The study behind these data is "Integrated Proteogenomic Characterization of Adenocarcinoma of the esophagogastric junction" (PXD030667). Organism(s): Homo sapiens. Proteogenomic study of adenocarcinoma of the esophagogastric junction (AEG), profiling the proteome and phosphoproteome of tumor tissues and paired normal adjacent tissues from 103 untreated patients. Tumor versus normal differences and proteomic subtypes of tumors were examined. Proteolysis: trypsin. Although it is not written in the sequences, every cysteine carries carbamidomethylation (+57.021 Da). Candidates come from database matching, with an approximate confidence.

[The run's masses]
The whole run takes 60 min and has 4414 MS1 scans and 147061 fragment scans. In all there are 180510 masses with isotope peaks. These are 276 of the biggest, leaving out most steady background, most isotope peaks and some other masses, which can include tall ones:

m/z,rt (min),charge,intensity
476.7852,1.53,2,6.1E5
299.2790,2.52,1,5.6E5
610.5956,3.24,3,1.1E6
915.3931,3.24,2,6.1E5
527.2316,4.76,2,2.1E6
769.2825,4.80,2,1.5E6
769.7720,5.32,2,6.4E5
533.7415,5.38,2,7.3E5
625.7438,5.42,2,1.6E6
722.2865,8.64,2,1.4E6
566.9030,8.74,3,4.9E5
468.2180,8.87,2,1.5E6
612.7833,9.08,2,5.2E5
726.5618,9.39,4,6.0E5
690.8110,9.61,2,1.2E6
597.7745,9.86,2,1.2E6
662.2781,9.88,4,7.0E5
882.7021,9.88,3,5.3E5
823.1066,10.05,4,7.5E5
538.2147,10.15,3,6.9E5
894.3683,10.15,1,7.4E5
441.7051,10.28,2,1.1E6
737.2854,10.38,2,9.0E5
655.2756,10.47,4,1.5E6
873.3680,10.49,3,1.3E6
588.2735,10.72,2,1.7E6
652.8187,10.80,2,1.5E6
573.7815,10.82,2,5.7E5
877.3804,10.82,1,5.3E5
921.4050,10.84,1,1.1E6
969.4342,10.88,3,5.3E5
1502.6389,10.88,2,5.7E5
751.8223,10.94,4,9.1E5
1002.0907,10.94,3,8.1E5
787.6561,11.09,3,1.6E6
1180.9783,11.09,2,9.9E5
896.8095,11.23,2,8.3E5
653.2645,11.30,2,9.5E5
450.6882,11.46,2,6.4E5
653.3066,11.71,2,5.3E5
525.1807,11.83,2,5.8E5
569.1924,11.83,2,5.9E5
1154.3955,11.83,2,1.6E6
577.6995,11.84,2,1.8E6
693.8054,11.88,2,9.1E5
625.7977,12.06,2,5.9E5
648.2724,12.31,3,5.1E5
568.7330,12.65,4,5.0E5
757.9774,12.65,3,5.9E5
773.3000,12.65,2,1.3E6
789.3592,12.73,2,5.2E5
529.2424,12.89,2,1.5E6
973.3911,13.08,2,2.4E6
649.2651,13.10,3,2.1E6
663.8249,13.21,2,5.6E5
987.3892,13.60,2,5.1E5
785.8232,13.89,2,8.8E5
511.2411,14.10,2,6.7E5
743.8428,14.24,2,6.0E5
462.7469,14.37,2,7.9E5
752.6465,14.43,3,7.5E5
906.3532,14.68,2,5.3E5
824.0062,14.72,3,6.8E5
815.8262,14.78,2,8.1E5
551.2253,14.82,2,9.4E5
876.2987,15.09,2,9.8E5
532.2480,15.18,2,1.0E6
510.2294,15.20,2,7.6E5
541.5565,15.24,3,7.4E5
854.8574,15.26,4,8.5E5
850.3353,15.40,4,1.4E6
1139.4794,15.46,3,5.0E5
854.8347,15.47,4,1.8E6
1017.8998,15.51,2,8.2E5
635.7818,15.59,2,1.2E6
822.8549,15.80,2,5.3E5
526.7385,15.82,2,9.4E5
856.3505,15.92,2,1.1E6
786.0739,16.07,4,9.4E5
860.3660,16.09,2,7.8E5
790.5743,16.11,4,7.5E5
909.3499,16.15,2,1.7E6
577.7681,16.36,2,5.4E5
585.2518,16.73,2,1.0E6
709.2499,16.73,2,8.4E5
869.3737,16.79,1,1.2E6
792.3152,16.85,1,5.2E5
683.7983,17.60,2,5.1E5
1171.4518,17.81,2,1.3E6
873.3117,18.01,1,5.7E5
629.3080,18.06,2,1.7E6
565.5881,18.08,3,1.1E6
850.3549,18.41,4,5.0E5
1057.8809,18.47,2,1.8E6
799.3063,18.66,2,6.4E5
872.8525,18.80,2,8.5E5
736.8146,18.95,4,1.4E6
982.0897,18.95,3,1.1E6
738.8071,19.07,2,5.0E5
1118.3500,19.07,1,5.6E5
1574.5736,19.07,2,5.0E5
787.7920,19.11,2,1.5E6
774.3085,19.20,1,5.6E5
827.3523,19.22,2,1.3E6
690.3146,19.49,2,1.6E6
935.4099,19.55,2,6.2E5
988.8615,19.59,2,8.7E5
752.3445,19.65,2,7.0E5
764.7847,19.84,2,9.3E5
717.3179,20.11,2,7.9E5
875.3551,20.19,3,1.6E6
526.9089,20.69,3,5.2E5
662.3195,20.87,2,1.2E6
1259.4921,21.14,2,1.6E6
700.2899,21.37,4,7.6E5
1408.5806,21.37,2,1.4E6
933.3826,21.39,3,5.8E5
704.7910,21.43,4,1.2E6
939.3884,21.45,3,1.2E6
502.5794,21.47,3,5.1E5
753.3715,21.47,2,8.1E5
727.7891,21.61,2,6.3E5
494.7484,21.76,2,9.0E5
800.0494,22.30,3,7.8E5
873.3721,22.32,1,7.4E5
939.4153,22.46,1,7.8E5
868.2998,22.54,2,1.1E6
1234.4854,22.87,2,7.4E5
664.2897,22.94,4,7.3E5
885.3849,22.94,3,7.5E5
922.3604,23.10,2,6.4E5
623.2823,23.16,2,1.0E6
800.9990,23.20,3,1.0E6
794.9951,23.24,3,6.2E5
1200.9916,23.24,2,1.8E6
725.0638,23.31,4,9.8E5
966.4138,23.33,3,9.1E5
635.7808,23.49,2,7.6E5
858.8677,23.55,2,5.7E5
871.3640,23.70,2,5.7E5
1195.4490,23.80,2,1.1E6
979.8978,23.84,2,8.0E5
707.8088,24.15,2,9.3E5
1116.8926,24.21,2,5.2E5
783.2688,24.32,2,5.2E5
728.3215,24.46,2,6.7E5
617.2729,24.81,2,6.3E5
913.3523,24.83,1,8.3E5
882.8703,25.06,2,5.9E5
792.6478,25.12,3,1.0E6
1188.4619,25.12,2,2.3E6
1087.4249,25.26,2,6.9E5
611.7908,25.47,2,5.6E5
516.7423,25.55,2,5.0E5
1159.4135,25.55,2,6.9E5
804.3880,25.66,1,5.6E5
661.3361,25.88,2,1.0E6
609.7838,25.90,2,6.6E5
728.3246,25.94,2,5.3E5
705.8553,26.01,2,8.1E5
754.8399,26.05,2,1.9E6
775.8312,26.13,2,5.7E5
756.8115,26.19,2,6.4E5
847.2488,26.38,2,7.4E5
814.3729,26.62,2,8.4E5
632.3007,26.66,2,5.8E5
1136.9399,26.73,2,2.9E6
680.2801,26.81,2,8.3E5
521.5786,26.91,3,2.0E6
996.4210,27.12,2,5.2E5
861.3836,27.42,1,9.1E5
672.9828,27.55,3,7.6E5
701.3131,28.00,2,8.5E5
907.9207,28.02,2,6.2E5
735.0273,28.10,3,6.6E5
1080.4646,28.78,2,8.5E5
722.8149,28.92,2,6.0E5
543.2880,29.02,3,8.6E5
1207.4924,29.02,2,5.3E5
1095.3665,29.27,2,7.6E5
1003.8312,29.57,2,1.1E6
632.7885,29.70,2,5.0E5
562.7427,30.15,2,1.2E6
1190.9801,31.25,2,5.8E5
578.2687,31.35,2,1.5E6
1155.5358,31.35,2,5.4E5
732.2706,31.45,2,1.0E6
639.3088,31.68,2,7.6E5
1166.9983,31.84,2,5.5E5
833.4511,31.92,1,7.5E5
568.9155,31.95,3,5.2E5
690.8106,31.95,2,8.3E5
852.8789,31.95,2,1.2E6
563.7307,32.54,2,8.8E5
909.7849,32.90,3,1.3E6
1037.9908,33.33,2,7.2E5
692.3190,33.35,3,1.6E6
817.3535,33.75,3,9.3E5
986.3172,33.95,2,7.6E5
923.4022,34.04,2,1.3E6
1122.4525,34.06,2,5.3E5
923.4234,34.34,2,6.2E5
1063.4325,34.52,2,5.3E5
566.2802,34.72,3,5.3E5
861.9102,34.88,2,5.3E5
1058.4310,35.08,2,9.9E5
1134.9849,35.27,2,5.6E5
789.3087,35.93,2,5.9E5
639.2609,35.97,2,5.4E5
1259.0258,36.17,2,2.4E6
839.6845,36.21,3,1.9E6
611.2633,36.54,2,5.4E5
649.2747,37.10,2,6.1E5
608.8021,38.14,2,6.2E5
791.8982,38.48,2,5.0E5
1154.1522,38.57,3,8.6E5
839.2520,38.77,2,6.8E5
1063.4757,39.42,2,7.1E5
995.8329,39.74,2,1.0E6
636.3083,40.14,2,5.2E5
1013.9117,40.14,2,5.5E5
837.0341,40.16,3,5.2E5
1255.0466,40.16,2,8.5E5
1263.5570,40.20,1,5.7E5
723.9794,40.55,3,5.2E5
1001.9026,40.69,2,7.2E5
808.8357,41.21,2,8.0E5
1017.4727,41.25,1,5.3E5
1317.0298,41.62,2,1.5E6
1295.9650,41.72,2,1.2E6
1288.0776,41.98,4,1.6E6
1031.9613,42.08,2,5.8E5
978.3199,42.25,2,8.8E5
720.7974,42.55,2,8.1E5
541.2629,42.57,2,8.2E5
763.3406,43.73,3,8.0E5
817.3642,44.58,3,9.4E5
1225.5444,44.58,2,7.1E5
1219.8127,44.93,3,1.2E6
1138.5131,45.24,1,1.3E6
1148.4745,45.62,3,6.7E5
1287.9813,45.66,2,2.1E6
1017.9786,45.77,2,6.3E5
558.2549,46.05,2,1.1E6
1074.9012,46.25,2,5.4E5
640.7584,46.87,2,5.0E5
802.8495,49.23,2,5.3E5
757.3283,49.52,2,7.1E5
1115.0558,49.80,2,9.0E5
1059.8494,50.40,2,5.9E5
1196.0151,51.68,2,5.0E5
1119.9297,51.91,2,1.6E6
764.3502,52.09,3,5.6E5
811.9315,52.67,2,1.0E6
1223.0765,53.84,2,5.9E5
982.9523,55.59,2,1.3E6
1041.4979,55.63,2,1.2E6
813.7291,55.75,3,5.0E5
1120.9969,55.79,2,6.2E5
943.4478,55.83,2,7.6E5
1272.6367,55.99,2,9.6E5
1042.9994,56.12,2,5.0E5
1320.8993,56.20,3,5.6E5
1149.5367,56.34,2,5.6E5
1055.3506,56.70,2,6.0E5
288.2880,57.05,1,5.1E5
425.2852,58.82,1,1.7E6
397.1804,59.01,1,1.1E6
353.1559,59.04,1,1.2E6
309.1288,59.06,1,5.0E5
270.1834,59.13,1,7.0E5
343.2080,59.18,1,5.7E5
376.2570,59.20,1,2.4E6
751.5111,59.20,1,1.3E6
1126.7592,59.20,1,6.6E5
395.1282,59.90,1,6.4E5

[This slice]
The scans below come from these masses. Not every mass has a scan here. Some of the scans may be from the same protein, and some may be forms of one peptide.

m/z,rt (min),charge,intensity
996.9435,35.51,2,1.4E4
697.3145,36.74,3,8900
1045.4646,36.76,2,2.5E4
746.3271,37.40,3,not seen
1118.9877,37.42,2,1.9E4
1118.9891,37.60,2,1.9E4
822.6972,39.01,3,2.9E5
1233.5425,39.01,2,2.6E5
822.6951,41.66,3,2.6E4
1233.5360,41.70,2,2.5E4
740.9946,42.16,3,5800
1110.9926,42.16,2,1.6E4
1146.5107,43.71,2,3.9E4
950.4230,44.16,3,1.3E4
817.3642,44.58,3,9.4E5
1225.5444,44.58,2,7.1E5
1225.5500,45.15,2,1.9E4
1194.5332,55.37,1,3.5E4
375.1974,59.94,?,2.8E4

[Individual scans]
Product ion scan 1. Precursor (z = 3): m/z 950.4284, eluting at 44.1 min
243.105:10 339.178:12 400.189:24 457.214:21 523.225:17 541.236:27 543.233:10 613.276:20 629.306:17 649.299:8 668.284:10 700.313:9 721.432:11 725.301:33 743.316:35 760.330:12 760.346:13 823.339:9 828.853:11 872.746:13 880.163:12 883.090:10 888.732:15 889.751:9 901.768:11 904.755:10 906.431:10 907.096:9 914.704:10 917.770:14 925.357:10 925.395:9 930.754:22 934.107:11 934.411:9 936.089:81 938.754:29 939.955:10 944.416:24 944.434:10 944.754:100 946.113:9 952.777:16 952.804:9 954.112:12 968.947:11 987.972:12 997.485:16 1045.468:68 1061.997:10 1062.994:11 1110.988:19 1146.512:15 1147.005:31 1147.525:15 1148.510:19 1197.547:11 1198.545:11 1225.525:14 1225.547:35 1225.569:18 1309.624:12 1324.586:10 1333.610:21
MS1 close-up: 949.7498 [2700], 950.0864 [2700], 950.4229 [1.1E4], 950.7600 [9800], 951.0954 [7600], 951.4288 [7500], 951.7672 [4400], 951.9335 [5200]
Sequence: GQ(+0.98)GRGTAMPGEEVLESS(+79.97)QEALHVTER - unlikely, 35%; else something else - likely, 65%
Protein: Gremlin-1 (GREM1, O60565), if the peptide is right
Annotation: 400.189: b(4)+; 457.214: b(5)+; 541.236: b(6)-NH3+; 629.306: b(7)+; 743.316: b(8)-NH3+; 760.346: b(8)+; 917.770: precursor-H3PO4+++; 944.434: precursor-H2O+++; 944.754: precursor-NH3+++; 1045.468: y(18)++; 1061.997: y(19)-H3PO4++; 1110.988: y(19)++; 1146.512: y(20)++; 1147.005: y(20)++ iso1; 1225.547: y(22)++

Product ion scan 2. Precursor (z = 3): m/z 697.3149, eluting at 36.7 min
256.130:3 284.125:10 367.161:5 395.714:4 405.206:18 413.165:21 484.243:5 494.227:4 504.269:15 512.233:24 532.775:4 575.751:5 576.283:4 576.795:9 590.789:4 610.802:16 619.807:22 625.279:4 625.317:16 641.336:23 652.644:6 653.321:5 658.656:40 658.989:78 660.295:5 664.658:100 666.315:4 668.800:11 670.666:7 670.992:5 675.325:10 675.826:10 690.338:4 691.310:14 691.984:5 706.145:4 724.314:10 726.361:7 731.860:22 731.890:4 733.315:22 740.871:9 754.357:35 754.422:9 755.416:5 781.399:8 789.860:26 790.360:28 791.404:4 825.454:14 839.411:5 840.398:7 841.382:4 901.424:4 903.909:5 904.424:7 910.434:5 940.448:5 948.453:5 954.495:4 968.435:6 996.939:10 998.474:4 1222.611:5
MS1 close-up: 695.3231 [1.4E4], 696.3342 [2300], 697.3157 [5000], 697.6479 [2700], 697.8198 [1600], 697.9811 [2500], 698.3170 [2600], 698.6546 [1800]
Sequence: PGEEVLESS(+79.97)QEALHVTER - confident, 98%
Protein: Gremlin-1 (GREM1, O60565)
Annotation: 256.130: a(3)+; 284.125: b(3)+; 405.206: y(3)+; 413.165: b(4)+; 494.227: b(5)-H2O+; 504.269: y(4)+; 512.233: b(5)+; 532.775: y(9)-H2O++; 576.283: y(10)-H3PO4++; 619.807: y(11)-H3PO4++; 625.279: y(10)++; 625.317: b(6)+; 641.336: y(5)+; 664.658: precursor-H3PO4+++; 668.800: y(11)++; 691.310: precursor-H2O+++; 724.314: y(12)-H2O++; 726.361: a(7)+; 733.315: y(12)++; 740.871: y(13)-H3PO4++; 754.357: b(7)+; 754.422: y(6)+; 789.860: y(13)++; 790.360: y(13)++ iso1; 825.454: y(7)+; 841.382: b(8)+; 903.909: y(15)++; 954.495: y(8)+; 968.435: y(16)++; 996.939: y(17)++

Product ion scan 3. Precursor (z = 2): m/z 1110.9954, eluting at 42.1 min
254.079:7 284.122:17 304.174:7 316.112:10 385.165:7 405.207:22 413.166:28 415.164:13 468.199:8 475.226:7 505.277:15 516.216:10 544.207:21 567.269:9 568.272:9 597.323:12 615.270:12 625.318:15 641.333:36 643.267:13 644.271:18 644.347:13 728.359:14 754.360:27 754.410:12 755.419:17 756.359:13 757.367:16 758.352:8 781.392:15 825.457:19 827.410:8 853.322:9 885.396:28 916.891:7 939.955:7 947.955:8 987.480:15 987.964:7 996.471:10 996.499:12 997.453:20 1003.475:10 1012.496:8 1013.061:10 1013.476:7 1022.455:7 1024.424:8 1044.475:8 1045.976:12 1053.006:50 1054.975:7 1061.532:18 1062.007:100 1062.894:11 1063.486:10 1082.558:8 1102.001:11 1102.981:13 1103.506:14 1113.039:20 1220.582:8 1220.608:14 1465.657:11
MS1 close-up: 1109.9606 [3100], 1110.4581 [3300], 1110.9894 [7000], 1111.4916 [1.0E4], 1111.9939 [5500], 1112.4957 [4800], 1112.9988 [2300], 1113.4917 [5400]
Against scan 2, the neutral mass is about 131.05 Da heavier. Shared peaks include that scan's y(3)+, y(5)+, y(6)+ and y(7)+. Shifted by that mass: scan 2's b(4)+ to 544.207 (b(5)+ here), b(6)+ to 756.359 (b(7)+ here), b(7)+ to 885.396 (b(8)+ here).
Sequence: MPGEEVLESS(+79.97)QEALHVTER - possible, 60%; else MPGEEVLES(+79.97)SQEALHVTER - possible, 40%
Too few site-determining ions to place the modification firmly.
Protein: Gremlin-1 (GREM1, O60565)
Annotation (first sequence): 284.122: internal-PGE; 316.112: internal-GEE; 405.207: y(3)+; 413.166: internal-PGEE; 415.164: b(4)+; 544.207: b(5)+; 625.318: internal-PGEEVL; 641.333: y(5)+; 643.267: b(6)+; 728.359: a(7)+; 754.410: y(6)+; 756.359: b(7)+; 825.457: y(7)+; 885.396: b(8)+; 947.955: y(17)-H3PO4++; 996.499: y(18)-H3PO4++; 1062.007: precursor-H3PO4++; 1082.558: y(9)+; 1102.001: precursor-H2O++

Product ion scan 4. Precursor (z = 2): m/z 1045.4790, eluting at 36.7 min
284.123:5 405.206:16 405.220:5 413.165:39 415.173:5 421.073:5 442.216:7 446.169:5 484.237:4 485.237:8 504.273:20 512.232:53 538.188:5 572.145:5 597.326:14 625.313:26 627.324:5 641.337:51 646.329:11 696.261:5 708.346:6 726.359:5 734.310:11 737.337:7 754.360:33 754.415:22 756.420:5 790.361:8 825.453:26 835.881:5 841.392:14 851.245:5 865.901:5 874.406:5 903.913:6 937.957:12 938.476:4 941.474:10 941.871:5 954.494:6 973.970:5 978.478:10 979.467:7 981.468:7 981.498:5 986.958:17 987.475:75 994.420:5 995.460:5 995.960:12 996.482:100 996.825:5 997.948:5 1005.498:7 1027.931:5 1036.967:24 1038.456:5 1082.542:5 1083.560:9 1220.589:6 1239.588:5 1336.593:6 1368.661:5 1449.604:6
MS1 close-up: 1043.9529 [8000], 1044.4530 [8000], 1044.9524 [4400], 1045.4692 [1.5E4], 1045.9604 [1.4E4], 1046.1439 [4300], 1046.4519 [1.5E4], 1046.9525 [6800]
Same neutral mass as scan 2, at another charge and at about the same time. Shared peaks include that scan's b(8)+, y(3)+, y(4)+, y(5)+, y(6)+, y(7)+, y(8)+ and y(15)++.
Sequence: PGEEVLESS(+79.97)QEALHVTER - probable, 95%
Protein: Gremlin-1 (GREM1, O60565)
Annotation: 284.123: b(3)+; 405.206: y(3)+; 413.165: b(4)+; 484.237: a(5)+; 504.273: y(4)+; 512.232: b(5)+; 625.313: b(6)+; 641.337: y(5)+; 726.359: a(7)+; 754.360: b(7)+; 754.415: y(6)+; 825.453: y(7)+; 841.392: b(8)+; 903.913: y(15)++; 954.494: y(8)+; 996.482: precursor-H3PO4++; 1036.967: precursor-NH3++; 1038.456: b(10)-H3PO4+; 1082.542: y(9)+; 1336.593: y(11)+; 1449.604: b(13)+

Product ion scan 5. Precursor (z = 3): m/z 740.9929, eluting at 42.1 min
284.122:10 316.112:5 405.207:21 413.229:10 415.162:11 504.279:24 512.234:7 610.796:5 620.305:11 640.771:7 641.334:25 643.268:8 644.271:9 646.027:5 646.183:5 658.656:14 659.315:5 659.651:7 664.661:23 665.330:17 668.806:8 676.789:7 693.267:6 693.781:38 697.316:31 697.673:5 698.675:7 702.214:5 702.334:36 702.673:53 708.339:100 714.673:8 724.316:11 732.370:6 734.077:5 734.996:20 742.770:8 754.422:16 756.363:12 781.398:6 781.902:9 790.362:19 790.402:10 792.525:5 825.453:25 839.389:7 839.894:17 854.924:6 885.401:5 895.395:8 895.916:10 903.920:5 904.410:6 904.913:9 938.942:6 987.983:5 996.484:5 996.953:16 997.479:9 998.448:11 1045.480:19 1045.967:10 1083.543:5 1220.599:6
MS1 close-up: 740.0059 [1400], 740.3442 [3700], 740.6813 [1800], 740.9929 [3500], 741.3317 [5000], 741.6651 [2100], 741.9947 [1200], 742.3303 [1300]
Against scan 4, the neutral mass is about 131.01 Da heavier. The peaks in common include that scan's y(3)+, y(4)+, y(5)+, y(6)+, y(7)+ and y(15)++.
Sequence: MPGEEVLES(+79.97)SQEALHVTER - possible, 50%; else MPGEEVLESS(+79.97)QEALHVTER - possible, 50%
Too few site-determining ions to place the modification firmly.
Protein: Gremlin-1 (GREM1, O60565)
Annotation (first sequence): 284.122: internal-PGE; 316.112: internal-GEE; 405.207: y(3)+; 413.229: y(7)++; 415.162: b(4)+; 504.279: y(4)+; 512.234: internal-PGEEV; 641.334: y(5)+; 643.268: b(6)+; 668.806: y(11)++; 697.316: y(18)+++; 708.339: precursor-H3PO4+++; 724.316: y(12)-H2O++; 734.996: precursor-H2O+++; 754.422: y(6)+; 756.363: b(7)+; 790.402: y(14)-H3PO4++; 825.453: y(7)+; 839.389: y(14)++; 854.924: y(15)-H3PO4++; 885.401: b(8)+; 895.395: y(15)-NH3++; 903.920: y(15)++; 996.484: y(18)-H3PO4++; 996.953: y(17)++; 1045.480: y(18)++

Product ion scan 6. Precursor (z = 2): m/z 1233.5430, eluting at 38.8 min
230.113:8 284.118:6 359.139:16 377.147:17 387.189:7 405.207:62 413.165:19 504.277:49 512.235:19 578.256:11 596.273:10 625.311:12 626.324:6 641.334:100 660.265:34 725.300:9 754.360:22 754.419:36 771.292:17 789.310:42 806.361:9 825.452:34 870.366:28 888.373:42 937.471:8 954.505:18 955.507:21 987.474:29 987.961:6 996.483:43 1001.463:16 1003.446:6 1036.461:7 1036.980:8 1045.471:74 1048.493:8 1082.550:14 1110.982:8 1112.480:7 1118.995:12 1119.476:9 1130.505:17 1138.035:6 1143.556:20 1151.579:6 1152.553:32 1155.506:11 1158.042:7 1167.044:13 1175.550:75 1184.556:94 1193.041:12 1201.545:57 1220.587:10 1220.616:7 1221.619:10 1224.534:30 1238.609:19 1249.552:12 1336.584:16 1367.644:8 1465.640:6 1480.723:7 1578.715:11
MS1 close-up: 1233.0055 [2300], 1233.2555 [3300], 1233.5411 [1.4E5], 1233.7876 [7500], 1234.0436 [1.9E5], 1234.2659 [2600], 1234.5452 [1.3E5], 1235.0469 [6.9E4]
Relative to scan 4, this peptide measures about 376.13 Da heavier. Shared peaks include scan 4's y(3)+, y(4)+, y(5)+, y(6)+, y(7)+, y(8)+, y(9)+ and y(11)+. Moved by the same mass: that scan's b(3)+ to 660.265 (b(7)+ here), b(4)+ to 789.310 (b(8)+ here), b(5)+ to 888.373 (b(9)+ here), b(6)+ to 1001.463 (b(10)+ here), b(7)+ to 1130.505 (b(11)+ here).
Sequence: GTAM(+15.99)PGEEVLESS(+79.97)QEALHVTER - probable, 95%
Protein: Gremlin-1 (GREM1, O60565)
Annotation: 230.113: b(3)+; 359.139: b(4)-H2O+; 377.147: b(4)+; 405.207: y(3)+; 413.165: internal-PGEE; 504.277: y(4)+; 512.235: internal-PGEEV; 641.334: y(5)+; 660.265: b(7)+; 754.419: y(6)+; 771.292: b(8)-H2O+; 789.310: b(8)+; 825.452: y(7)+; 870.366: b(9)-H2O+; 888.373: b(9)+; 937.471: y(8)-NH3+; 954.505: y(8)+; 955.507: y(8)+ iso1; 996.483: y(18)-H3PO4++; 1001.463: b(10)+; 1036.461: y(18)-H2O++; 1045.471: y(18)++; 1082.550: y(9)+; 1112.480: b(11)-H2O+; 1118.995: y(19)++; 1130.505: b(11)+; 1151.579: y(10)-H3PO4+; 1184.556: precursor-H3PO4++; 1201.545: precursor-CH4SO++; 1224.534: precursor-H2O++; 1238.609: y(11)-H3PO4+; 1249.552: y(10)+; 1336.584: y(11)+; 1367.644: y(12)-H3PO4+; 1465.640: y(12)+; 1480.723: y(13)-H3PO4+; 1578.715: y(13)+

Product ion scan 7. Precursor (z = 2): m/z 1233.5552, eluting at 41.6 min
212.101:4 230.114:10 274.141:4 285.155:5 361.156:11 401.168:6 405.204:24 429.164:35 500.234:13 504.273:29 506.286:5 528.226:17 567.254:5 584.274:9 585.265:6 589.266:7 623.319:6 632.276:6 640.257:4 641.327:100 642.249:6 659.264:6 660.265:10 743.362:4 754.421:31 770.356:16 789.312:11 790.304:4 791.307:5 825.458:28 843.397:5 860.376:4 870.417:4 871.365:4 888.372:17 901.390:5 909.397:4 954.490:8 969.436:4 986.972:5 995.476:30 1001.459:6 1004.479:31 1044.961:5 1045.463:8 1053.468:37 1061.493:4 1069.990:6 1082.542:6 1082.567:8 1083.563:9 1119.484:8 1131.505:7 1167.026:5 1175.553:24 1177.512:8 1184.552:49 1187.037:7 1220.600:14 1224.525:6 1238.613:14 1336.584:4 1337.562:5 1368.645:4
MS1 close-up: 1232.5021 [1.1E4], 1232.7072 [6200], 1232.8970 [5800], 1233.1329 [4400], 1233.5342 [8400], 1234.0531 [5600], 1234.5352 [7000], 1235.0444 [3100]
Sequence: GTAM(+15.99)PGEEVLESS(+79.97)QEALHVTER - possible, 40%; else GTAMP(+15.99)GEEVLES(+79.97)SQEALHVTER - unlikely, 30%; else GTAM(+15.99)PGEEVLES(+79.97)SQEALHVTER - unlikely, 25%
Too few site-determining ions to place the modification firmly.
Protein: Gremlin-1 (GREM1, O60565)
Annotation (first sequence): 212.101: b(3)-H2O+; 230.114: b(3)+; 405.204: y(3)+; 504.273: y(4)+; 623.319: y(5)-H2O+; 641.327: y(5)+; 642.249: b(7)-H2O+; 660.265: b(7)+; 754.421: y(6)+; 789.312: b(8)+; 825.458: y(7)+; 860.376: a(9)+; 888.372: b(9)+; 954.490: y(8)+; 1001.459: b(10)+; 1045.463: y(18)++; 1069.990: y(19)-H3PO4++; 1082.567: y(9)+; 1083.563: y(9)+ iso1; 1184.552: precursor-H3PO4++; 1224.525: precursor-H2O++; 1238.613: y(11)-H3PO4+; 1336.584: y(11)+

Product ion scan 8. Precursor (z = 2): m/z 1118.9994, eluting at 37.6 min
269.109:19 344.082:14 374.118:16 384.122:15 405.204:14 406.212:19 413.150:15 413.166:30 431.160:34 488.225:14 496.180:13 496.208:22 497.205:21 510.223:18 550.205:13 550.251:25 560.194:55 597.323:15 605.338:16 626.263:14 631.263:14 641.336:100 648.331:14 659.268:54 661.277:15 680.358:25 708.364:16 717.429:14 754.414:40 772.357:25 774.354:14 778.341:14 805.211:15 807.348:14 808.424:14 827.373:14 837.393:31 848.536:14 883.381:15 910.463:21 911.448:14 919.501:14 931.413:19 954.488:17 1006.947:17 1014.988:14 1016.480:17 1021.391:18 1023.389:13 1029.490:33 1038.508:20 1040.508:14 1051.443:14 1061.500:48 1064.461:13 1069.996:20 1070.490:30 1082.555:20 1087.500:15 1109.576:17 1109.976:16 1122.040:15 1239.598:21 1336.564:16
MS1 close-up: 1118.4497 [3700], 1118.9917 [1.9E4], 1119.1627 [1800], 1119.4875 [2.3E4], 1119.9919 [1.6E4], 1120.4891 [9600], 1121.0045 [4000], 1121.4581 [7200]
Relative to scan 6, the neutral mass is about 229.09 Da lighter. The peaks in common include scan 6's y(3)+, y(5)+, y(6)+, y(8)+, y(9)+ and y(11)+.
Sequence: M(+15.99)PGEEVLESS(+79.97)QEALHVTER - likely, 75%; else M(+15.99)PGEEVLES(+79.97)SQEALHVTER - unlikely, 20%
Too few site-determining ions to place the modification firmly.
Protein: Gremlin-1 (GREM1, O60565)
Annotation (first sequence): 405.204: y(3)+; 413.150: b(4)-H2O+; 413.166: internal-PGEE; 431.160: b(4)+; 560.194: b(5)+; 641.336: y(5)+; 659.268: b(6)+; 754.414: y(6)+; 772.357: b(7)+; 808.424: y(7)-NH3+; 837.393: b(8)-CH4SO+; 883.381: b(8)-H2O+; 954.488: y(8)+; 1069.996: precursor-H3PO4++; 1070.490: precursor-H3PO4++ iso1; 1082.555: y(9)+; 1109.976: precursor-H2O++; 1336.564: y(11)+

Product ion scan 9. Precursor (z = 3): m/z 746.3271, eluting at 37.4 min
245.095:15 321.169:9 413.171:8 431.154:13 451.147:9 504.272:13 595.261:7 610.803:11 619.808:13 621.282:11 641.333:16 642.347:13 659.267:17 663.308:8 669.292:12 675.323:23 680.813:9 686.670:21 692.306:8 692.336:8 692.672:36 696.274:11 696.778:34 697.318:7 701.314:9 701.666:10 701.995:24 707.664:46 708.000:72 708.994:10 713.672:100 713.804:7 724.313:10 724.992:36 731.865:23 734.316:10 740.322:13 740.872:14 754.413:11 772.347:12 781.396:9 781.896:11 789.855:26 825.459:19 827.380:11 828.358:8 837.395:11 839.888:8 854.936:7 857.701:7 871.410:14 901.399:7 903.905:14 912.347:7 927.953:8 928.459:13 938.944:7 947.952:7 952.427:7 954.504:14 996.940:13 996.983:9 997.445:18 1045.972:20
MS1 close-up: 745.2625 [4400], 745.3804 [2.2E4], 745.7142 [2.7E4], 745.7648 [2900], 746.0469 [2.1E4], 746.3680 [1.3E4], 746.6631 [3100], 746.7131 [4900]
Sequence: M(+15.99)PGEEVLES(+79.97)SQEALHVTER - possible, 45%; else M(+15.99)PGEEVLESS(+79.97)QEALHVTER - possible, 40%; else MP(+15.99)GEEVLES(+79.97)SQEALHVTER - unlikely, 10%
Too few site-determining ions to place the modification firmly.
Protein: Gremlin-1 (GREM1, O60565)
Annotation (first sequence): 245.095: b(2)+; 321.169: y(5)++; 431.154: b(4)+; 504.272: y(4)+; 619.808: y(11)-H3PO4++; 641.333: y(5)+; 659.267: b(6)+; 697.318: y(18)+++; 713.672: precursor-H3PO4+++; 724.313: y(12)-H2O++; 724.992: precursor-CH4SO+++; 740.322: precursor-H2O+++; 740.872: y(13)-H3PO4++; 754.413: y(6)+; 772.347: b(7)+; 789.855: y(13)++; 825.459: y(7)+; 837.395: b(8)-CH4SO+; 854.936: y(15)-H3PO4++; 901.399: b(8)+; 903.905: y(15)++; 947.952: y(17)-H3PO4++; 954.504: y(8)+; 996.940: y(17)++; 997.445: y(17)++ iso1

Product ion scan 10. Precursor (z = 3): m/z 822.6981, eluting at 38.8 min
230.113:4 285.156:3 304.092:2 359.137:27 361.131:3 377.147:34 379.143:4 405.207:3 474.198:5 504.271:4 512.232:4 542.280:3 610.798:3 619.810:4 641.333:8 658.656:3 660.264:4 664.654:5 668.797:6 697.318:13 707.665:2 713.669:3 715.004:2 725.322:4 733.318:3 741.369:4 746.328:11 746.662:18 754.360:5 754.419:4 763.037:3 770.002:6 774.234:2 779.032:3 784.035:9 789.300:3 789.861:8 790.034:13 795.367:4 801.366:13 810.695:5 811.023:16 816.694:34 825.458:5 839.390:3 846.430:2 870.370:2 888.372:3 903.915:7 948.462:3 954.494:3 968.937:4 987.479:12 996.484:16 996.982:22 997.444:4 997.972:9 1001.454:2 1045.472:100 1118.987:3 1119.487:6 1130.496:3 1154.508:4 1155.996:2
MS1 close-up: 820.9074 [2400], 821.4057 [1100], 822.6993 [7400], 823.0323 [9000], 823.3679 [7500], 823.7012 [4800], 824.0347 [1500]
Same neutral mass as scan 6, at another charge and at about the same time. A modification may sit on another residue here, which would move the fragments between the two sites. Shared peaks include scan 6's y(3)+, y(4)+, y(5)+, y(6)+, y(7)+, y(8)+, y(18)++ and y(19)++.
Sequence: GTAM(+15.99)PGEEVLES(+79.97)SQEALHVTER - possible, 55%; else GTAM(+15.99)PGEEVLESS(+79.97)QEALHVTER - possible, 40%
Too few site-determining ions to place the modification firmly.
Protein: Gremlin-1 (GREM1, O60565)
Annotation (first sequence): 230.113: b(3)+; 359.137: b(4)-H2O+; 377.147: b(4)+; 405.207: y(3)+; 474.198: b(5)+; 504.271: y(4)+; 512.232: internal-PGEEV; 619.810: y(11)-H3PO4++; 641.333: y(5)+; 660.264: b(7)+; 668.797: y(11)++; 733.318: y(12)++; 746.328: y(19)+++; 746.662: y(19)+++ iso1; 754.419: y(6)+; 770.002: y(20)+++; 789.300: b(8)+; 789.861: y(13)++; 790.034: precursor-H3PO4+++; 801.366: precursor-CH4SO+++; 816.694: precursor-H2O+++; 825.458: y(7)+; 839.390: y(14)++; 870.370: b(9)-H2O+; 888.372: b(9)+; 903.915: y(15)++; 954.494: y(8)+; 996.484: y(18)-H3PO4++; 996.982: y(18)-H3PO4++ iso1; 1001.454: b(10)+; 1045.472: y(18)++; 1118.987: y(19)++; 1119.487: y(19)++ iso1; 1130.496: b(11)+; 1154.508: y(20)++

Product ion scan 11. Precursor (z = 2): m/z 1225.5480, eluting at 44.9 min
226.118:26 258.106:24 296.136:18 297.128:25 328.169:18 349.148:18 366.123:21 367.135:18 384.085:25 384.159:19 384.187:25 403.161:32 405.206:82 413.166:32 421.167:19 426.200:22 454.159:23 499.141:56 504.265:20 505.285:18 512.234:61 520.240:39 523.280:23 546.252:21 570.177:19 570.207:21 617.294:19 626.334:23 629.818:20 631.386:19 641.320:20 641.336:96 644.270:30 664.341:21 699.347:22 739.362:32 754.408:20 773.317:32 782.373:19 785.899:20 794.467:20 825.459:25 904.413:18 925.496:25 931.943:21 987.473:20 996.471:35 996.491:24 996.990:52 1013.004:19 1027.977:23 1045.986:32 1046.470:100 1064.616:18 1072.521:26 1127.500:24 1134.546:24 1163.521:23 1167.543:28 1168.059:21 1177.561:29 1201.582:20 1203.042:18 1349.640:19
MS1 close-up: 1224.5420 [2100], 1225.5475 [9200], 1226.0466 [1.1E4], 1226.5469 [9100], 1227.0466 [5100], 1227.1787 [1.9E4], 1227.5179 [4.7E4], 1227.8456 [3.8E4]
Sequence: GTAMPGEEVLESS(+79.97)QEALHVTER - possible, 50%; else GTAMPGEEVLES(+79.97)SQEALHVTER - possible, 40%
Too few site-determining ions to place the modification firmly.
Protein: Gremlin-1 (GREM1, O60565)
Annotation (first sequence): 405.206: y(3)+; 641.336: y(5)+; 644.270: b(7)+; 754.408: y(6)+; 773.317: b(8)+; 825.459: y(7)+; 996.491: y(18)-H3PO4++; 996.990: y(18)-H3PO4++ iso1

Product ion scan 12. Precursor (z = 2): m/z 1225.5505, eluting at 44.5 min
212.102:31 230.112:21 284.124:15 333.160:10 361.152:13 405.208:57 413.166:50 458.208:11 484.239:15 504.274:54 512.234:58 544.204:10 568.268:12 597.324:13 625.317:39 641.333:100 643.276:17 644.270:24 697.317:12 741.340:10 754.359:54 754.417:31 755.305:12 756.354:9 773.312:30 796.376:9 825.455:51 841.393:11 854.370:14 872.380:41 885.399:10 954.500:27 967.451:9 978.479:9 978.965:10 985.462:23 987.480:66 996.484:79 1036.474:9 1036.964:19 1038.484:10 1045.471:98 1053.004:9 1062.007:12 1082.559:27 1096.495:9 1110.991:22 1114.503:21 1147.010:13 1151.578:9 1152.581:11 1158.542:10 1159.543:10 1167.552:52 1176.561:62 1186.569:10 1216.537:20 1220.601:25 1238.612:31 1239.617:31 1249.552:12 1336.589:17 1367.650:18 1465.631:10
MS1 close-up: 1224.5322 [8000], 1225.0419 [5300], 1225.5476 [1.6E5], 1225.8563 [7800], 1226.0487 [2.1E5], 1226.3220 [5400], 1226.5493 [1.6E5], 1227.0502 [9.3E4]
Compared with scan 6, this peptide measures about 15.98 Da lighter. Recurring here: that scan's y(6)+, y(7)+, y(8)+, y(9)+, y(10)+, y(11)+, y(12)+ and y(18)++. Shifted by that mass: scan 6's b(4)+ to 361.152, b(7)+ to 644.270, b(8)+ to 773.312, b(9)+ to 872.380, b(10)+ to 985.462.
Sequence: GTAMPGEEVLESS(+79.97)QEALHVTER - confident, 98%
Protein: Gremlin-1 (GREM1, O60565)
Annotation: 212.102: b(3)-H2O+; 230.112: b(3)+; 284.124: internal-PGE; 333.160: a(4)+; 361.152: b(4)+; 405.208: y(3)+; 413.166: internal-PGEE; 458.208: b(5)+; 504.274: y(4)+; 512.234: internal-PGEEV; 625.317: internal-PGEEVL; 641.333: y(5)+; 644.270: b(7)+; 754.417: y(6)+; 755.305: b(8)-H2O+; 773.312: b(8)+; 825.455: y(7)+; 854.370: b(9)-H2O+; 872.380: b(9)+; 954.500: y(8)+; 967.451: b(10)-H2O+; 985.462: b(10)+; 996.484: y(18)-H3PO4++; 1036.474: y(18)-H2O++; 1036.964: y(18)-NH3++; 1045.471: y(18)++; 1062.007: y(19)-H3PO4++; 1082.559: y(9)+; 1096.495: b(11)-H2O+; 1110.991: y(19)++; 1114.503: b(11)+; 1151.578: y(10)-H3PO4+; 1152.581: y(10)-H3PO4+ iso1; 1176.561: precursor-H3PO4++; 1216.537: precursor-H2O++; 1238.612: y(11)-H3PO4+; 1239.617: y(11)-H3PO4+ iso1; 1249.552: y(10)+; 1336.589: y(11)+; 1367.650: y(12)-H3PO4+; 1465.631: y(12)+

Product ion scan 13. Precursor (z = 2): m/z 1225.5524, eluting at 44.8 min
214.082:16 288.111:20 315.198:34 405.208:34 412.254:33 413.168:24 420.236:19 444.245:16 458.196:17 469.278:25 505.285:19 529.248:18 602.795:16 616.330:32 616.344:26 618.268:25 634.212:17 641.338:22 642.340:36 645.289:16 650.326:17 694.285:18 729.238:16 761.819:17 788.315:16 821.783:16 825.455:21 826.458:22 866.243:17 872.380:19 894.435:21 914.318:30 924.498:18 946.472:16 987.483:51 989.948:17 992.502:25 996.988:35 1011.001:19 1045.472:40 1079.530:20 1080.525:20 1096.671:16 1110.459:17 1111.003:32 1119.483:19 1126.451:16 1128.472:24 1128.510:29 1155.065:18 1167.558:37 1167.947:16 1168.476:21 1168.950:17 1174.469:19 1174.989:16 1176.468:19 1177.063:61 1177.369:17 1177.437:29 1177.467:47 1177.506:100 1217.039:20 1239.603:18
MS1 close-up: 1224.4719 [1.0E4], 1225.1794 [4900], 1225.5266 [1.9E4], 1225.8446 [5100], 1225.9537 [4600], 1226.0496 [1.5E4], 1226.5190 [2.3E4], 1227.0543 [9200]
Sequence: GTAMPGEEVLESS(+79.97)QEALHVTER - possible, 50%; else GTAMPGEEVLES(+79.97)SQEALHVTER - possible, 40%
Too few site-determining ions to place the modification firmly.
Protein: Gremlin-1 (GREM1, O60565)
Annotation (first sequence): 405.208: y(3)+; 641.338: y(5)+; 825.455: y(7)+; 826.458: y(7)+ iso1; 872.380: b(9)+; 1045.472: y(18)++; 1111.003: y(19)++; 1217.039: precursor-NH3++

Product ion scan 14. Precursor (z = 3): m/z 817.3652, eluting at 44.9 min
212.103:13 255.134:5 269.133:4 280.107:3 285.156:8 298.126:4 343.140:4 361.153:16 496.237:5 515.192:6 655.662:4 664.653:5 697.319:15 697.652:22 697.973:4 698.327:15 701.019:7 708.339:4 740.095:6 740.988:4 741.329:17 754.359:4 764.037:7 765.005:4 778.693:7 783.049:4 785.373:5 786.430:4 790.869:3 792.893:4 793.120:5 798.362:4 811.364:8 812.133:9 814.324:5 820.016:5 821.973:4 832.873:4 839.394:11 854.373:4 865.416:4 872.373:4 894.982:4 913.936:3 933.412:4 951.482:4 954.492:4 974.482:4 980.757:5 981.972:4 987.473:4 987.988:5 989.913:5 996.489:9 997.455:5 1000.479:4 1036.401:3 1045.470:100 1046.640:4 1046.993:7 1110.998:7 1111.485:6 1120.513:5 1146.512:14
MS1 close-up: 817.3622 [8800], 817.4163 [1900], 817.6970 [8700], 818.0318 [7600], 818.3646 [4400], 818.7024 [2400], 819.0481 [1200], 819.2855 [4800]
Same neutral mass as scan 12, in a different charge state and at about the same time. A modification may sit on another residue here, which would move the fragments between the two sites. The peaks in common include scan 12's b(4)+, b(9)+, y(8)+, y(18)++ and y(19)++.
Sequence: GTAMPGEEVLES(+79.97)SQEALHVTER - possible, 50%; else GTAMPGEEVLESS(+79.97)QEALHVTER - unlikely, 35%; else something else - unlikely, 15%
Too few site-determining ions to place the modification firmly.
Protein: Gremlin-1 (GREM1, O60565)
Annotation (first sequence): 212.103: b(3)-H2O+; 343.140: b(4)-H2O+; 361.153: b(4)+; 798.362: y(21)+++; 811.364: precursor-H2O+++; 839.394: y(14)++; 854.373: b(9)-H2O+; 872.373: b(9)+; 954.492: y(8)+; 996.489: y(18)-H3PO4++; 1045.470: y(18)++; 1110.998: y(19)++; 1146.512: y(20)++

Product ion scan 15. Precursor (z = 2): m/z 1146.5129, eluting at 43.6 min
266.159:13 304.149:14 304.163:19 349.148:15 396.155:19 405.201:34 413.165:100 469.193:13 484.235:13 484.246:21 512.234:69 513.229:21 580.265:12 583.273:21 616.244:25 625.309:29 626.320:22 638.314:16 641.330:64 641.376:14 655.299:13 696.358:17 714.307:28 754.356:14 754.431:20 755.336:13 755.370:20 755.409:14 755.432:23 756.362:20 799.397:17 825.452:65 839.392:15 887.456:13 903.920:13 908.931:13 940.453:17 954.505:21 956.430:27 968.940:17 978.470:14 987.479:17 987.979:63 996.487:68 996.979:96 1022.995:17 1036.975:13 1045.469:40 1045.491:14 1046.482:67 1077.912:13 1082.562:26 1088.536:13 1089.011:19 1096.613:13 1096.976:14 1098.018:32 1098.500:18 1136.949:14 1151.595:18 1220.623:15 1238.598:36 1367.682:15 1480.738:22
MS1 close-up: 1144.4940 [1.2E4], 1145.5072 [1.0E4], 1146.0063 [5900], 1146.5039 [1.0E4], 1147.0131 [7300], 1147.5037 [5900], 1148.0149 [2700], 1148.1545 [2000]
Compared with scan 12, this peptide measures about 158.08 Da lighter. Shared peaks include that scan's y(3)+, y(5)+, y(6)+, y(7)+, y(8)+, y(9)+ and y(18)++. Moved by the same mass: that scan's b(9)+ to 714.307 (b(7)+ here), b(11)+ to 956.430 (b(9)+ here).
Sequence: AMPGEEVLESS(+79.97)QEALHVTER - probable, 90%; else AMPGEEVLES(+79.97)SQEALHVTER - unlikely, 10%
Too few site-determining ions to place the modification firmly.
Protein: Gremlin-1 (GREM1, O60565)
Annotation (first sequence): 304.163: y(2)+; 405.201: y(3)+; 413.165: internal-PGEE; 512.234: internal-PGEEV; 641.330: y(5)+; 714.307: b(7)+; 754.431: y(6)+; 825.452: y(7)+; 839.392: y(14)++; 903.920: y(15)++; 954.505: y(8)+; 956.430: b(9)+; 996.487: y(18)-H3PO4++; 1036.975: y(18)-NH3++; 1045.469: y(18)++; 1082.562: y(9)+; 1151.595: y(10)-H3PO4+; 1238.598: y(11)-H3PO4+; 1367.682: y(12)-H3PO4+; 1480.738: y(13)-H3PO4+

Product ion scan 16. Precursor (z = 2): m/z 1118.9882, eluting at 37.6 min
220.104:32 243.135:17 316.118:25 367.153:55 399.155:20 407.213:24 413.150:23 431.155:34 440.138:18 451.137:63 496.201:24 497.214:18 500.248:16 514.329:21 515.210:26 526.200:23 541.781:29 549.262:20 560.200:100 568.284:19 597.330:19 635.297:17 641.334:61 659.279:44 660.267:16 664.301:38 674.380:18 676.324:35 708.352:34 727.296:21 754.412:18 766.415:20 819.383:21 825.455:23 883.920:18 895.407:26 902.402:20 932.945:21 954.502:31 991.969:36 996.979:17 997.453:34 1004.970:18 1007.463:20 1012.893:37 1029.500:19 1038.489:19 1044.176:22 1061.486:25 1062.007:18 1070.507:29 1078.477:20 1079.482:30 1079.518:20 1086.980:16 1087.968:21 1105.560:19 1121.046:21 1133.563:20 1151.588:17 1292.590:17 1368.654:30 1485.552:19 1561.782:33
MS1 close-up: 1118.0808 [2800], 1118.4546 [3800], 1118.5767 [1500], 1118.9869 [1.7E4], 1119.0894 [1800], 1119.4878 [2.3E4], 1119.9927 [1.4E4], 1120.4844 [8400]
Against scan 6, this peptide measures about 229.11 Da lighter. The peaks in common include scan 6's y(5)+, y(6)+, y(7)+ and y(8)+. Moved by the same mass: scan 6's b(7)+ to 431.155 (b(4)+ here), b(8)+ to 560.200 (b(5)+ here), b(9)+ to 659.279 (b(6)+ here).
Sequence: M(+15.99)PGEEVLESS(+79.97)QEALHVTER - likely, 65%; else M(+15.99)PGEEVLES(+79.97)SQEALHVTER - unlikely, 20%; else something else - unlikely, 15%
Too few site-determining ions to place the modification firmly.
Protein: Gremlin-1 (GREM1, O60565)
Annotation (first sequence): 413.150: b(4)-H2O+; 431.155: b(4)+; 496.201: b(5)-CH4SO+; 541.781: y(9)++; 560.200: b(5)+; 641.334: y(5)+; 659.279: b(6)+; 708.352: b(7)-CH4SO+; 754.412: y(6)+; 825.455: y(7)+; 895.407: y(15)-NH3++; 954.502: y(8)+; 1151.588: y(10)-H3PO4+

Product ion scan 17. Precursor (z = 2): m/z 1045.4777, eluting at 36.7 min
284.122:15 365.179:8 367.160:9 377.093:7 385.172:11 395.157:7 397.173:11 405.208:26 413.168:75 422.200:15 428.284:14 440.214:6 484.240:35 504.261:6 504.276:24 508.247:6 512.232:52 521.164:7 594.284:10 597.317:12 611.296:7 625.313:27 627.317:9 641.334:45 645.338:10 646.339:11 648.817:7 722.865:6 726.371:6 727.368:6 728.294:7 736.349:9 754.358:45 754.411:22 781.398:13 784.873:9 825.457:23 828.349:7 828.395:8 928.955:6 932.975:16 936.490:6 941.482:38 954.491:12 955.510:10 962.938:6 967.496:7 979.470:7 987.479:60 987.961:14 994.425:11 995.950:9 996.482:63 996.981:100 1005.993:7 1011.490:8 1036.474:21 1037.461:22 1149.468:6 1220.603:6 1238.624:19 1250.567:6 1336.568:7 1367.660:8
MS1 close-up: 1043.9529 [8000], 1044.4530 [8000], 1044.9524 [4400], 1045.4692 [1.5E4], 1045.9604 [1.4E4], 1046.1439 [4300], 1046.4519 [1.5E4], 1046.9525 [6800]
The same precursor as scan 4 and at about the same time. Shared peaks include that scan's b(7)+, y(3)+, y(4)+, y(5)+, y(6)+, y(7)+, y(8)+ and y(11)+.
Sequence: PGEEVLESS(+79.97)QEALHVTER - likely, 75%; else PGEEVLES(+79.97)SQEALHVTER - unlikely, 25%
Too few site-determining ions to place the modification firmly.
Protein: Gremlin-1 (GREM1, O60565)
Annotation (first sequence): 284.122: b(3)+; 385.172: a(4)+; 395.157: b(4)-H2O+; 405.208: y(3)+; 413.168: b(4)+; 484.240: a(5)+; 504.276: y(4)+; 512.232: b(5)+; 597.317: a(6)+; 625.313: b(6)+; 641.334: y(5)+; 736.349: b(7)-H2O+; 754.358: b(7)+; 754.411: y(6)+; 825.457: y(7)+; 936.490: y(8)-H2O+; 954.491: y(8)+; 996.482: precursor-H3PO4++; 996.981: precursor-H3PO4++ iso1; 1036.474: precursor-H2O++; 1238.624: y(11)-H3PO4+; 1336.568: y(11)+; 1367.660: y(12)-H3PO4+

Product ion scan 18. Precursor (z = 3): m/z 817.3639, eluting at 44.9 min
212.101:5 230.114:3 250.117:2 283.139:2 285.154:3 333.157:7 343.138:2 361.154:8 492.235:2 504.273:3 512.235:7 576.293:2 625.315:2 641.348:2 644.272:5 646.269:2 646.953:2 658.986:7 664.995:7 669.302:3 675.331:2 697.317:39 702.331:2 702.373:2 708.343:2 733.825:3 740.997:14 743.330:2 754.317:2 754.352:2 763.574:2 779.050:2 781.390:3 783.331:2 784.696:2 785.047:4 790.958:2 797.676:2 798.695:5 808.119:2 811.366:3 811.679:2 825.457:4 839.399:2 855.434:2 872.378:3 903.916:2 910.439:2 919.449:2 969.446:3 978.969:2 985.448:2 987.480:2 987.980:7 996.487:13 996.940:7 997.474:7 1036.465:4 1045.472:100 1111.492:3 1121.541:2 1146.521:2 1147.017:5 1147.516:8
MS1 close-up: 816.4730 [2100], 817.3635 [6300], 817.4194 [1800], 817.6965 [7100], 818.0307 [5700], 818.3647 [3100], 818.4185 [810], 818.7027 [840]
Same neutral mass as scan 12, at another charge and at about the same time. The peaks in common include that scan's b(4)+, b(7)+, b(9)+, b(10)+, y(4)+, y(5)+, y(7)+ and y(18)++.
Sequence: GTAMPGEEVLESS(+79.97)QEALHVTER - probable, 85%; else GTAMPGEEVLES(+79.97)SQEALHVTER - unlikely, 15%
Too few site-determining ions to place the modification firmly.
Protein: Gremlin-1 (GREM1, O60565)
Annotation (first sequence): 212.101: b(3)-H2O+; 230.114: b(3)+; 333.157: a(4)+; 343.138: b(4)-H2O+; 361.154: b(4)+; 504.273: y(4)+; 512.235: internal-PGEEV; 576.293: y(10)-H3PO4++; 625.315: internal-PGEEVL; 641.348: y(5)+; 644.272: b(7)+; 740.997: y(19)+++; 784.696: precursor-H3PO4+++; 811.366: precursor-H2O+++; 811.679: precursor-NH3+++; 825.457: y(7)+; 839.399: y(14)++; 872.378: b(9)+; 903.916: y(15)++; 919.449: y(16)-H3PO4++; 985.448: b(10)+; 996.487: y(18)-H3PO4++; 996.940: y(17)++; 1036.465: y(18)-H2O++; 1045.472: y(18)++; 1146.521: y(20)++; 1147.017: y(20)++ iso1; 1147.516: y(20)++ iso2

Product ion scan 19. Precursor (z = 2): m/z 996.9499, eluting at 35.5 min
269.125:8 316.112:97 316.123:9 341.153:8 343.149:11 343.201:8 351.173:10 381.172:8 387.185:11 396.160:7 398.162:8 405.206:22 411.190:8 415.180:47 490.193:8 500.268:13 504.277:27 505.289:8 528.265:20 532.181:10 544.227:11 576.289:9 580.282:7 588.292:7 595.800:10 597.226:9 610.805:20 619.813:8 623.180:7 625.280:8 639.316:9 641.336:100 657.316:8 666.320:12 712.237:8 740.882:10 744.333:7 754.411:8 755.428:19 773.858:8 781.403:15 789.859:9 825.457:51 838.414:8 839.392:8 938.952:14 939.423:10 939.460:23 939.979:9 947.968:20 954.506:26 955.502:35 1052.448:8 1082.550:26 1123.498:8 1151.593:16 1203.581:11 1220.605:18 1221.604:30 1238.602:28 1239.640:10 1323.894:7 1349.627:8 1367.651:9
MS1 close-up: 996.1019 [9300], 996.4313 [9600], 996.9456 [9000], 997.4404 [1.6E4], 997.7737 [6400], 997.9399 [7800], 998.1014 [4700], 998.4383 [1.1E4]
Relative to scan 2, this peptide measures about 97.04 Da lighter. Shared peaks include that scan's y(3)+, y(4)+, y(5)+, y(6)+, y(7)+, y(8)+, y(10)++ and y(13)++. Shifted by that mass: scan 2's b(7)+ to 657.316 (b(6)+ here), b(8)+ to 744.333 (b(7)+ here).
Sequence: GEEVLESS(+79.97)QEALHVTER - confident, 99%
Protein: Gremlin-1 (GREM1, O60565)
Annotation: 316.112: b(3)+; 387.185: a(4)+; 405.206: y(3)+; 415.180: b(4)+; 500.268: a(5)+; 504.277: y(4)+; 528.265: b(5)+; 576.289: y(10)-H3PO4++; 619.813: y(11)-H3PO4++; 625.280: y(10)++; 641.336: y(5)+; 657.316: b(6)+; 740.882: y(13)-H3PO4++; 744.333: b(7)+; 754.411: y(6)+; 789.859: y(13)++; 825.457: y(7)+; 839.392: y(14)++; 947.968: precursor-H3PO4++; 954.506: y(8)+; 1082.550: y(9)+; 1151.593: y(10)-H3PO4+; 1238.602: y(11)-H3PO4+; 1367.651: y(12)-H3PO4+

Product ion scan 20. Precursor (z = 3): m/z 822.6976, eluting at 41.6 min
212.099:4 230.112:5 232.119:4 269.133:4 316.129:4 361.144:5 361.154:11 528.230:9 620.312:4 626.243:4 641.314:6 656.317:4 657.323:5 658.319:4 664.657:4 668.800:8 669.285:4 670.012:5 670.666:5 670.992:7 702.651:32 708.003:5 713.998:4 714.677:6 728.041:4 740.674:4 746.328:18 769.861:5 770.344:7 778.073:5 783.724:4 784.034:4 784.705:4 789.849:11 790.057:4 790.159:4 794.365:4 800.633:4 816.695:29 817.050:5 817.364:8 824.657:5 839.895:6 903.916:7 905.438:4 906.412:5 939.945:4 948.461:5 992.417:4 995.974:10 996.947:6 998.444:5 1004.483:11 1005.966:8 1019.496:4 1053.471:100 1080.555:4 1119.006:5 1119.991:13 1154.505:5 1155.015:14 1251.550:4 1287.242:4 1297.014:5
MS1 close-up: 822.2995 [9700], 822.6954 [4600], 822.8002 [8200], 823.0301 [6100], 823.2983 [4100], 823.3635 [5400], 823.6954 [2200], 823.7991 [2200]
Relative to scan 12, this peptide measures about 15.98 Da heavier. Shared peaks include that scan's b(3)+ and b(4)+. Shifted by that mass, divided by the ion's charge: scan 12's y(18)++ to 1053.471, y(19)++ to 1119.006.
Sequence: GTAMP(+15.99)GEEVLESSQEALHVT(+79.97)ER - likely, 75%; else GTAM(+15.99)PGEEVLESSQEALHVT(+79.97)ER - unlikely, 10%; else something else - unlikely, 15%
Too few site-determining ions to place the modification firmly.
Protein: Gremlin-1 (GREM1, O60565)
Annotation (first sequence): 230.112: b(3)+; 361.154: b(4)+; 528.230: internal-P(+15.99)GEEV; 641.314: internal-P(+15.99)GEEVL; 668.800: y(11)++; 746.328: y(19)+++; 789.849: y(13)++; 816.695: precursor-H2O+++; 817.364: y(6)-NH3+; 903.916: y(15)++; 905.438: y(7)+; 996.947: y(17)++; 1004.483: y(18)-H3PO4++; 1053.471: y(18)++; 1119.006: y(19)++; 1154.505: y(20)++; 1155.015: y(20)++ iso1

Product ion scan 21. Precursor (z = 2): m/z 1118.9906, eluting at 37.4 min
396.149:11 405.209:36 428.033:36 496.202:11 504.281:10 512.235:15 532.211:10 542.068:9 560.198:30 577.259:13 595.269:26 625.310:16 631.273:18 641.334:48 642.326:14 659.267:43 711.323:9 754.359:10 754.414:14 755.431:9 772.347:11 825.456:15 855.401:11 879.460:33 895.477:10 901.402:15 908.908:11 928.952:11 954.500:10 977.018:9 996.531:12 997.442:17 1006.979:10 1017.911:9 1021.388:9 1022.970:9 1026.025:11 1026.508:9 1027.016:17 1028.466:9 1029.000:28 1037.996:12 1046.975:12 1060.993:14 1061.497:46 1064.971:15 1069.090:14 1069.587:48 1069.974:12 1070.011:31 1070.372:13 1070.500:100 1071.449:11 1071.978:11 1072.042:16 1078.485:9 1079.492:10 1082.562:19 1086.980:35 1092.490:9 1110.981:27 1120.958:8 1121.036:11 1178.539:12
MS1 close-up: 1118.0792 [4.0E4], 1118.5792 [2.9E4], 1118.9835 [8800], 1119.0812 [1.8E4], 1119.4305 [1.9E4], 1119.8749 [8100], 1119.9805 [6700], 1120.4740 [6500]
Relative to scan 6, the neutral mass is about 229.10 Da lighter. Recurring here: that scan's y(3)+, y(4)+, y(5)+, y(6)+, y(7)+, y(8)+ and y(9)+. Shifted by that mass: scan 6's b(8)+ to 560.198 (b(5)+ here), b(9)+ to 659.267 (b(6)+ here), b(10)+ to 772.347 (b(7)+ here), b(11)+ to 901.402 (b(8)+ here).
Sequence: M(+15.99)PGEEVLESS(+79.97)QEALHVTER - likely, 80%; else M(+15.99)PGEEVLES(+79.97)SQEALHVTER - unlikely, 15%
Too few site-determining ions to place the modification firmly.
Protein: Gremlin-1 (GREM1, O60565)
Annotation (first sequence): 405.209: y(3)+; 496.202: b(5)-CH4SO+; 504.281: y(4)+; 512.235: internal-PGEEV; 560.198: b(5)+; 595.269: b(6)-CH4SO+; 631.273: a(6)+; 641.334: y(5)+; 659.267: b(6)+; 754.359: b(7)-H2O+; 754.414: y(6)+; 772.347: b(7)+; 825.456: y(7)+; 901.402: b(8)+; 954.500: y(8)+; 1070.011: precursor-H3PO4++; 1082.562: y(9)+

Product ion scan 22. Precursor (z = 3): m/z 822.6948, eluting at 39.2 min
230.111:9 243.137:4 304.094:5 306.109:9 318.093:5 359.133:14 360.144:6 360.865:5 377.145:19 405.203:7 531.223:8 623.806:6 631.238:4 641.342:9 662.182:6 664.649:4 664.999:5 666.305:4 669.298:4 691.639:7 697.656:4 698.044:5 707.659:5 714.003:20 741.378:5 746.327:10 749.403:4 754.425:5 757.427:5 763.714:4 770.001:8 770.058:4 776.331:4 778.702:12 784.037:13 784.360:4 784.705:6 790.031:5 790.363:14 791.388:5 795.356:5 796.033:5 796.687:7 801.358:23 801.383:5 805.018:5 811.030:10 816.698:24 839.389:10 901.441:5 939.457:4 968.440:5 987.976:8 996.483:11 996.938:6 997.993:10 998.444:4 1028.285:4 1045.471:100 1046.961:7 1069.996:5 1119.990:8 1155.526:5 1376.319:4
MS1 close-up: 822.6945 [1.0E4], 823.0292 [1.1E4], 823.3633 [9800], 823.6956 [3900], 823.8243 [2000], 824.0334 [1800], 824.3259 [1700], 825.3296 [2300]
Sequence: GTAM(+15.99)PGEEVLESS(+79.97)QEALHVTER - possible, 45%; else GTAM(+15.99)PGEEVLES(+79.97)SQEALHVTER - possible, 40%
Too few site-determining ions to place the modification firmly.
Protein: Gremlin-1 (GREM1, O60565)
Annotation (first sequence): 230.111: b(3)+; 359.133: b(4)-H2O+; 377.145: b(4)+; 405.203: y(3)+; 531.223: b(6)+; 641.342: y(5)+; 746.327: y(19)+++; 754.425: y(6)+; 770.001: y(20)+++; 790.031: precursor-H3PO4+++; 801.358: precursor-CH4SO+++; 816.698: precursor-H2O+++; 839.389: y(14)++; 968.440: y(16)++; 996.483: y(18)-H3PO4++; 996.938: y(17)++; 1045.471: y(18)++; 1069.996: y(19)-H3PO4++

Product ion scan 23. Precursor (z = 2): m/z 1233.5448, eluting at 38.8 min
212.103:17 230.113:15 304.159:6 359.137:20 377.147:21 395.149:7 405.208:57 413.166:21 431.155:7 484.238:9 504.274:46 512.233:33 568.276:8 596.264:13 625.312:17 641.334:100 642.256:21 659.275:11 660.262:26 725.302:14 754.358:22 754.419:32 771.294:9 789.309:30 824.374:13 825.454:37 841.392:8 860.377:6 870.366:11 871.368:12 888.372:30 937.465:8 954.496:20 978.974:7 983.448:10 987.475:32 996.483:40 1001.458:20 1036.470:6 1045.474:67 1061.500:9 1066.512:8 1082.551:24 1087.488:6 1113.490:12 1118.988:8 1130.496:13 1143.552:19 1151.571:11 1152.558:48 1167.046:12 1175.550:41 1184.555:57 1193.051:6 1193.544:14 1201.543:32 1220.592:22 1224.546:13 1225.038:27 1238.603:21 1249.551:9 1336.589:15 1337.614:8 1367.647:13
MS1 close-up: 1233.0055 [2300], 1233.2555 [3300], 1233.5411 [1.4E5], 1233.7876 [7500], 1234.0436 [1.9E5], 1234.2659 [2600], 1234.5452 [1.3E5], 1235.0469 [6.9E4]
The same precursor as scan 6 and at about the same time. Recurring here: that scan's y(6)+, y(7)+, y(8)+, y(9)+, y(10)+, y(11)+, y(18)++ and y(19)++.
Sequence: GTAM(+15.99)PGEEVLESS(+79.97)QEALHVTER - probable, 95%
Protein: Gremlin-1 (GREM1, O60565)
Annotation: 212.103: b(3)-H2O+; 230.113: b(3)+; 304.159: y(2)+; 359.137: b(4)-H2O+; 377.147: b(4)+; 405.208: y(3)+; 413.166: internal-PGEE; 431.155: internal-M(+15.99)PGE; 504.274: y(4)+; 512.233: internal-PGEEV; 596.264: b(7)-CH4SO+; 625.312: internal-PGEEVL; 641.334: y(5)+; 642.256: b(7)-H2O+; 660.262: b(7)+; 725.302: b(8)-CH4SO+; 754.419: y(6)+; 771.294: b(8)-H2O+; 789.309: b(8)+; 824.374: b(9)-CH4SO+; 825.454: y(7)+; 860.377: a(9)+; 870.366: b(9)-H2O+; 871.368: b(9)-H2O+ iso1; 888.372: b(9)+; 937.465: y(8)-NH3+; 954.496: y(8)+; 983.448: b(10)-H2O+; 996.483: y(18)-H3PO4++; 1001.458: b(10)+; 1036.470: y(18)-H2O++; 1045.474: y(18)++; 1082.551: y(9)+; 1118.988: y(19)++; 1130.496: b(11)+; 1151.571: y(10)-H3PO4+; 1184.555: precursor-H3PO4++; 1201.543: precursor-CH4SO++; 1224.546: precursor-H2O++; 1225.038: precursor-NH3++; 1238.603: y(11)-H3PO4+; 1249.551: y(10)+; 1336.589: y(11)+; 1367.647: y(12)-H3PO4+

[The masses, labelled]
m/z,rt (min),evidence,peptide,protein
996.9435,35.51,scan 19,GEEVLESS(+79.97)QEALHVTER,GREM1
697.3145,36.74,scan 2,PGEEVLESS(+79.97)QEALHVTER,GREM1
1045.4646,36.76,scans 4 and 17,PGEEVLESS(+79.97)QEALHVTER,GREM1
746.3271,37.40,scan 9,M(+15.99)PGEEVLES(+79.97)SQEALHVTER (site uncertain),GREM1
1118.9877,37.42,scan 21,M(+15.99)PGEEVLESS(+79.97)QEALHVTER (site uncertain),GREM1
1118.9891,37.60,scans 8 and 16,M(+15.99)PGEEVLESS(+79.97)QEALHVTER (site uncertain),GREM1
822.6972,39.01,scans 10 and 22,GTAM(+15.99)PGEEVLES(+79.97)SQEALHVTER (site uncertain),GREM1
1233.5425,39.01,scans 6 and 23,GTAM(+15.99)PGEEVLESS(+79.97)QEALHVTER,GREM1
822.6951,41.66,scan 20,GTAMP(+15.99)GEEVLESSQEALHVT(+79.97)ER (site uncertain),GREM1
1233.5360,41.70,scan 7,GTAM(+15.99)PGEEVLESS(+79.97)QEALHVTER (site uncertain),GREM1
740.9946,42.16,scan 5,MPGEEVLES(+79.97)SQEALHVTER (site uncertain),GREM1
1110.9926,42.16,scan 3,MPGEEVLESS(+79.97)QEALHVTER (site uncertain),GREM1
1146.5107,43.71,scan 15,AMPGEEVLESS(+79.97)QEALHVTER (site uncertain),GREM1
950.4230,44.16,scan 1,GQ(+0.98)GRGTAMPGEEVLESS(+79.97)QEALHVTER (only a guess),"GREM1, if the peptide is right"
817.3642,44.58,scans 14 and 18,GTAMPGEEVLESS(+79.97)QEALHVTER (site uncertain),GREM1
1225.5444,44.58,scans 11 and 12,GTAMPGEEVLESS(+79.97)QEALHVTER,GREM1
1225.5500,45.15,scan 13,GTAMPGEEVLESS(+79.97)QEALHVTER (site uncertain),GREM1
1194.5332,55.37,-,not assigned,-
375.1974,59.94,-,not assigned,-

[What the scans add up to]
- Scans 2, 3, 4, 5, 6, 7, 8, 9, 10, 11, 12, 13, 14, 15, 16, 17, 18, 19, 20, 21, 22 and 23: 5 peptides of Gremlin-1 (GREM1, O60565). These scans cover residues 65-86 of its 184 residues. Scan 1 may belong here too.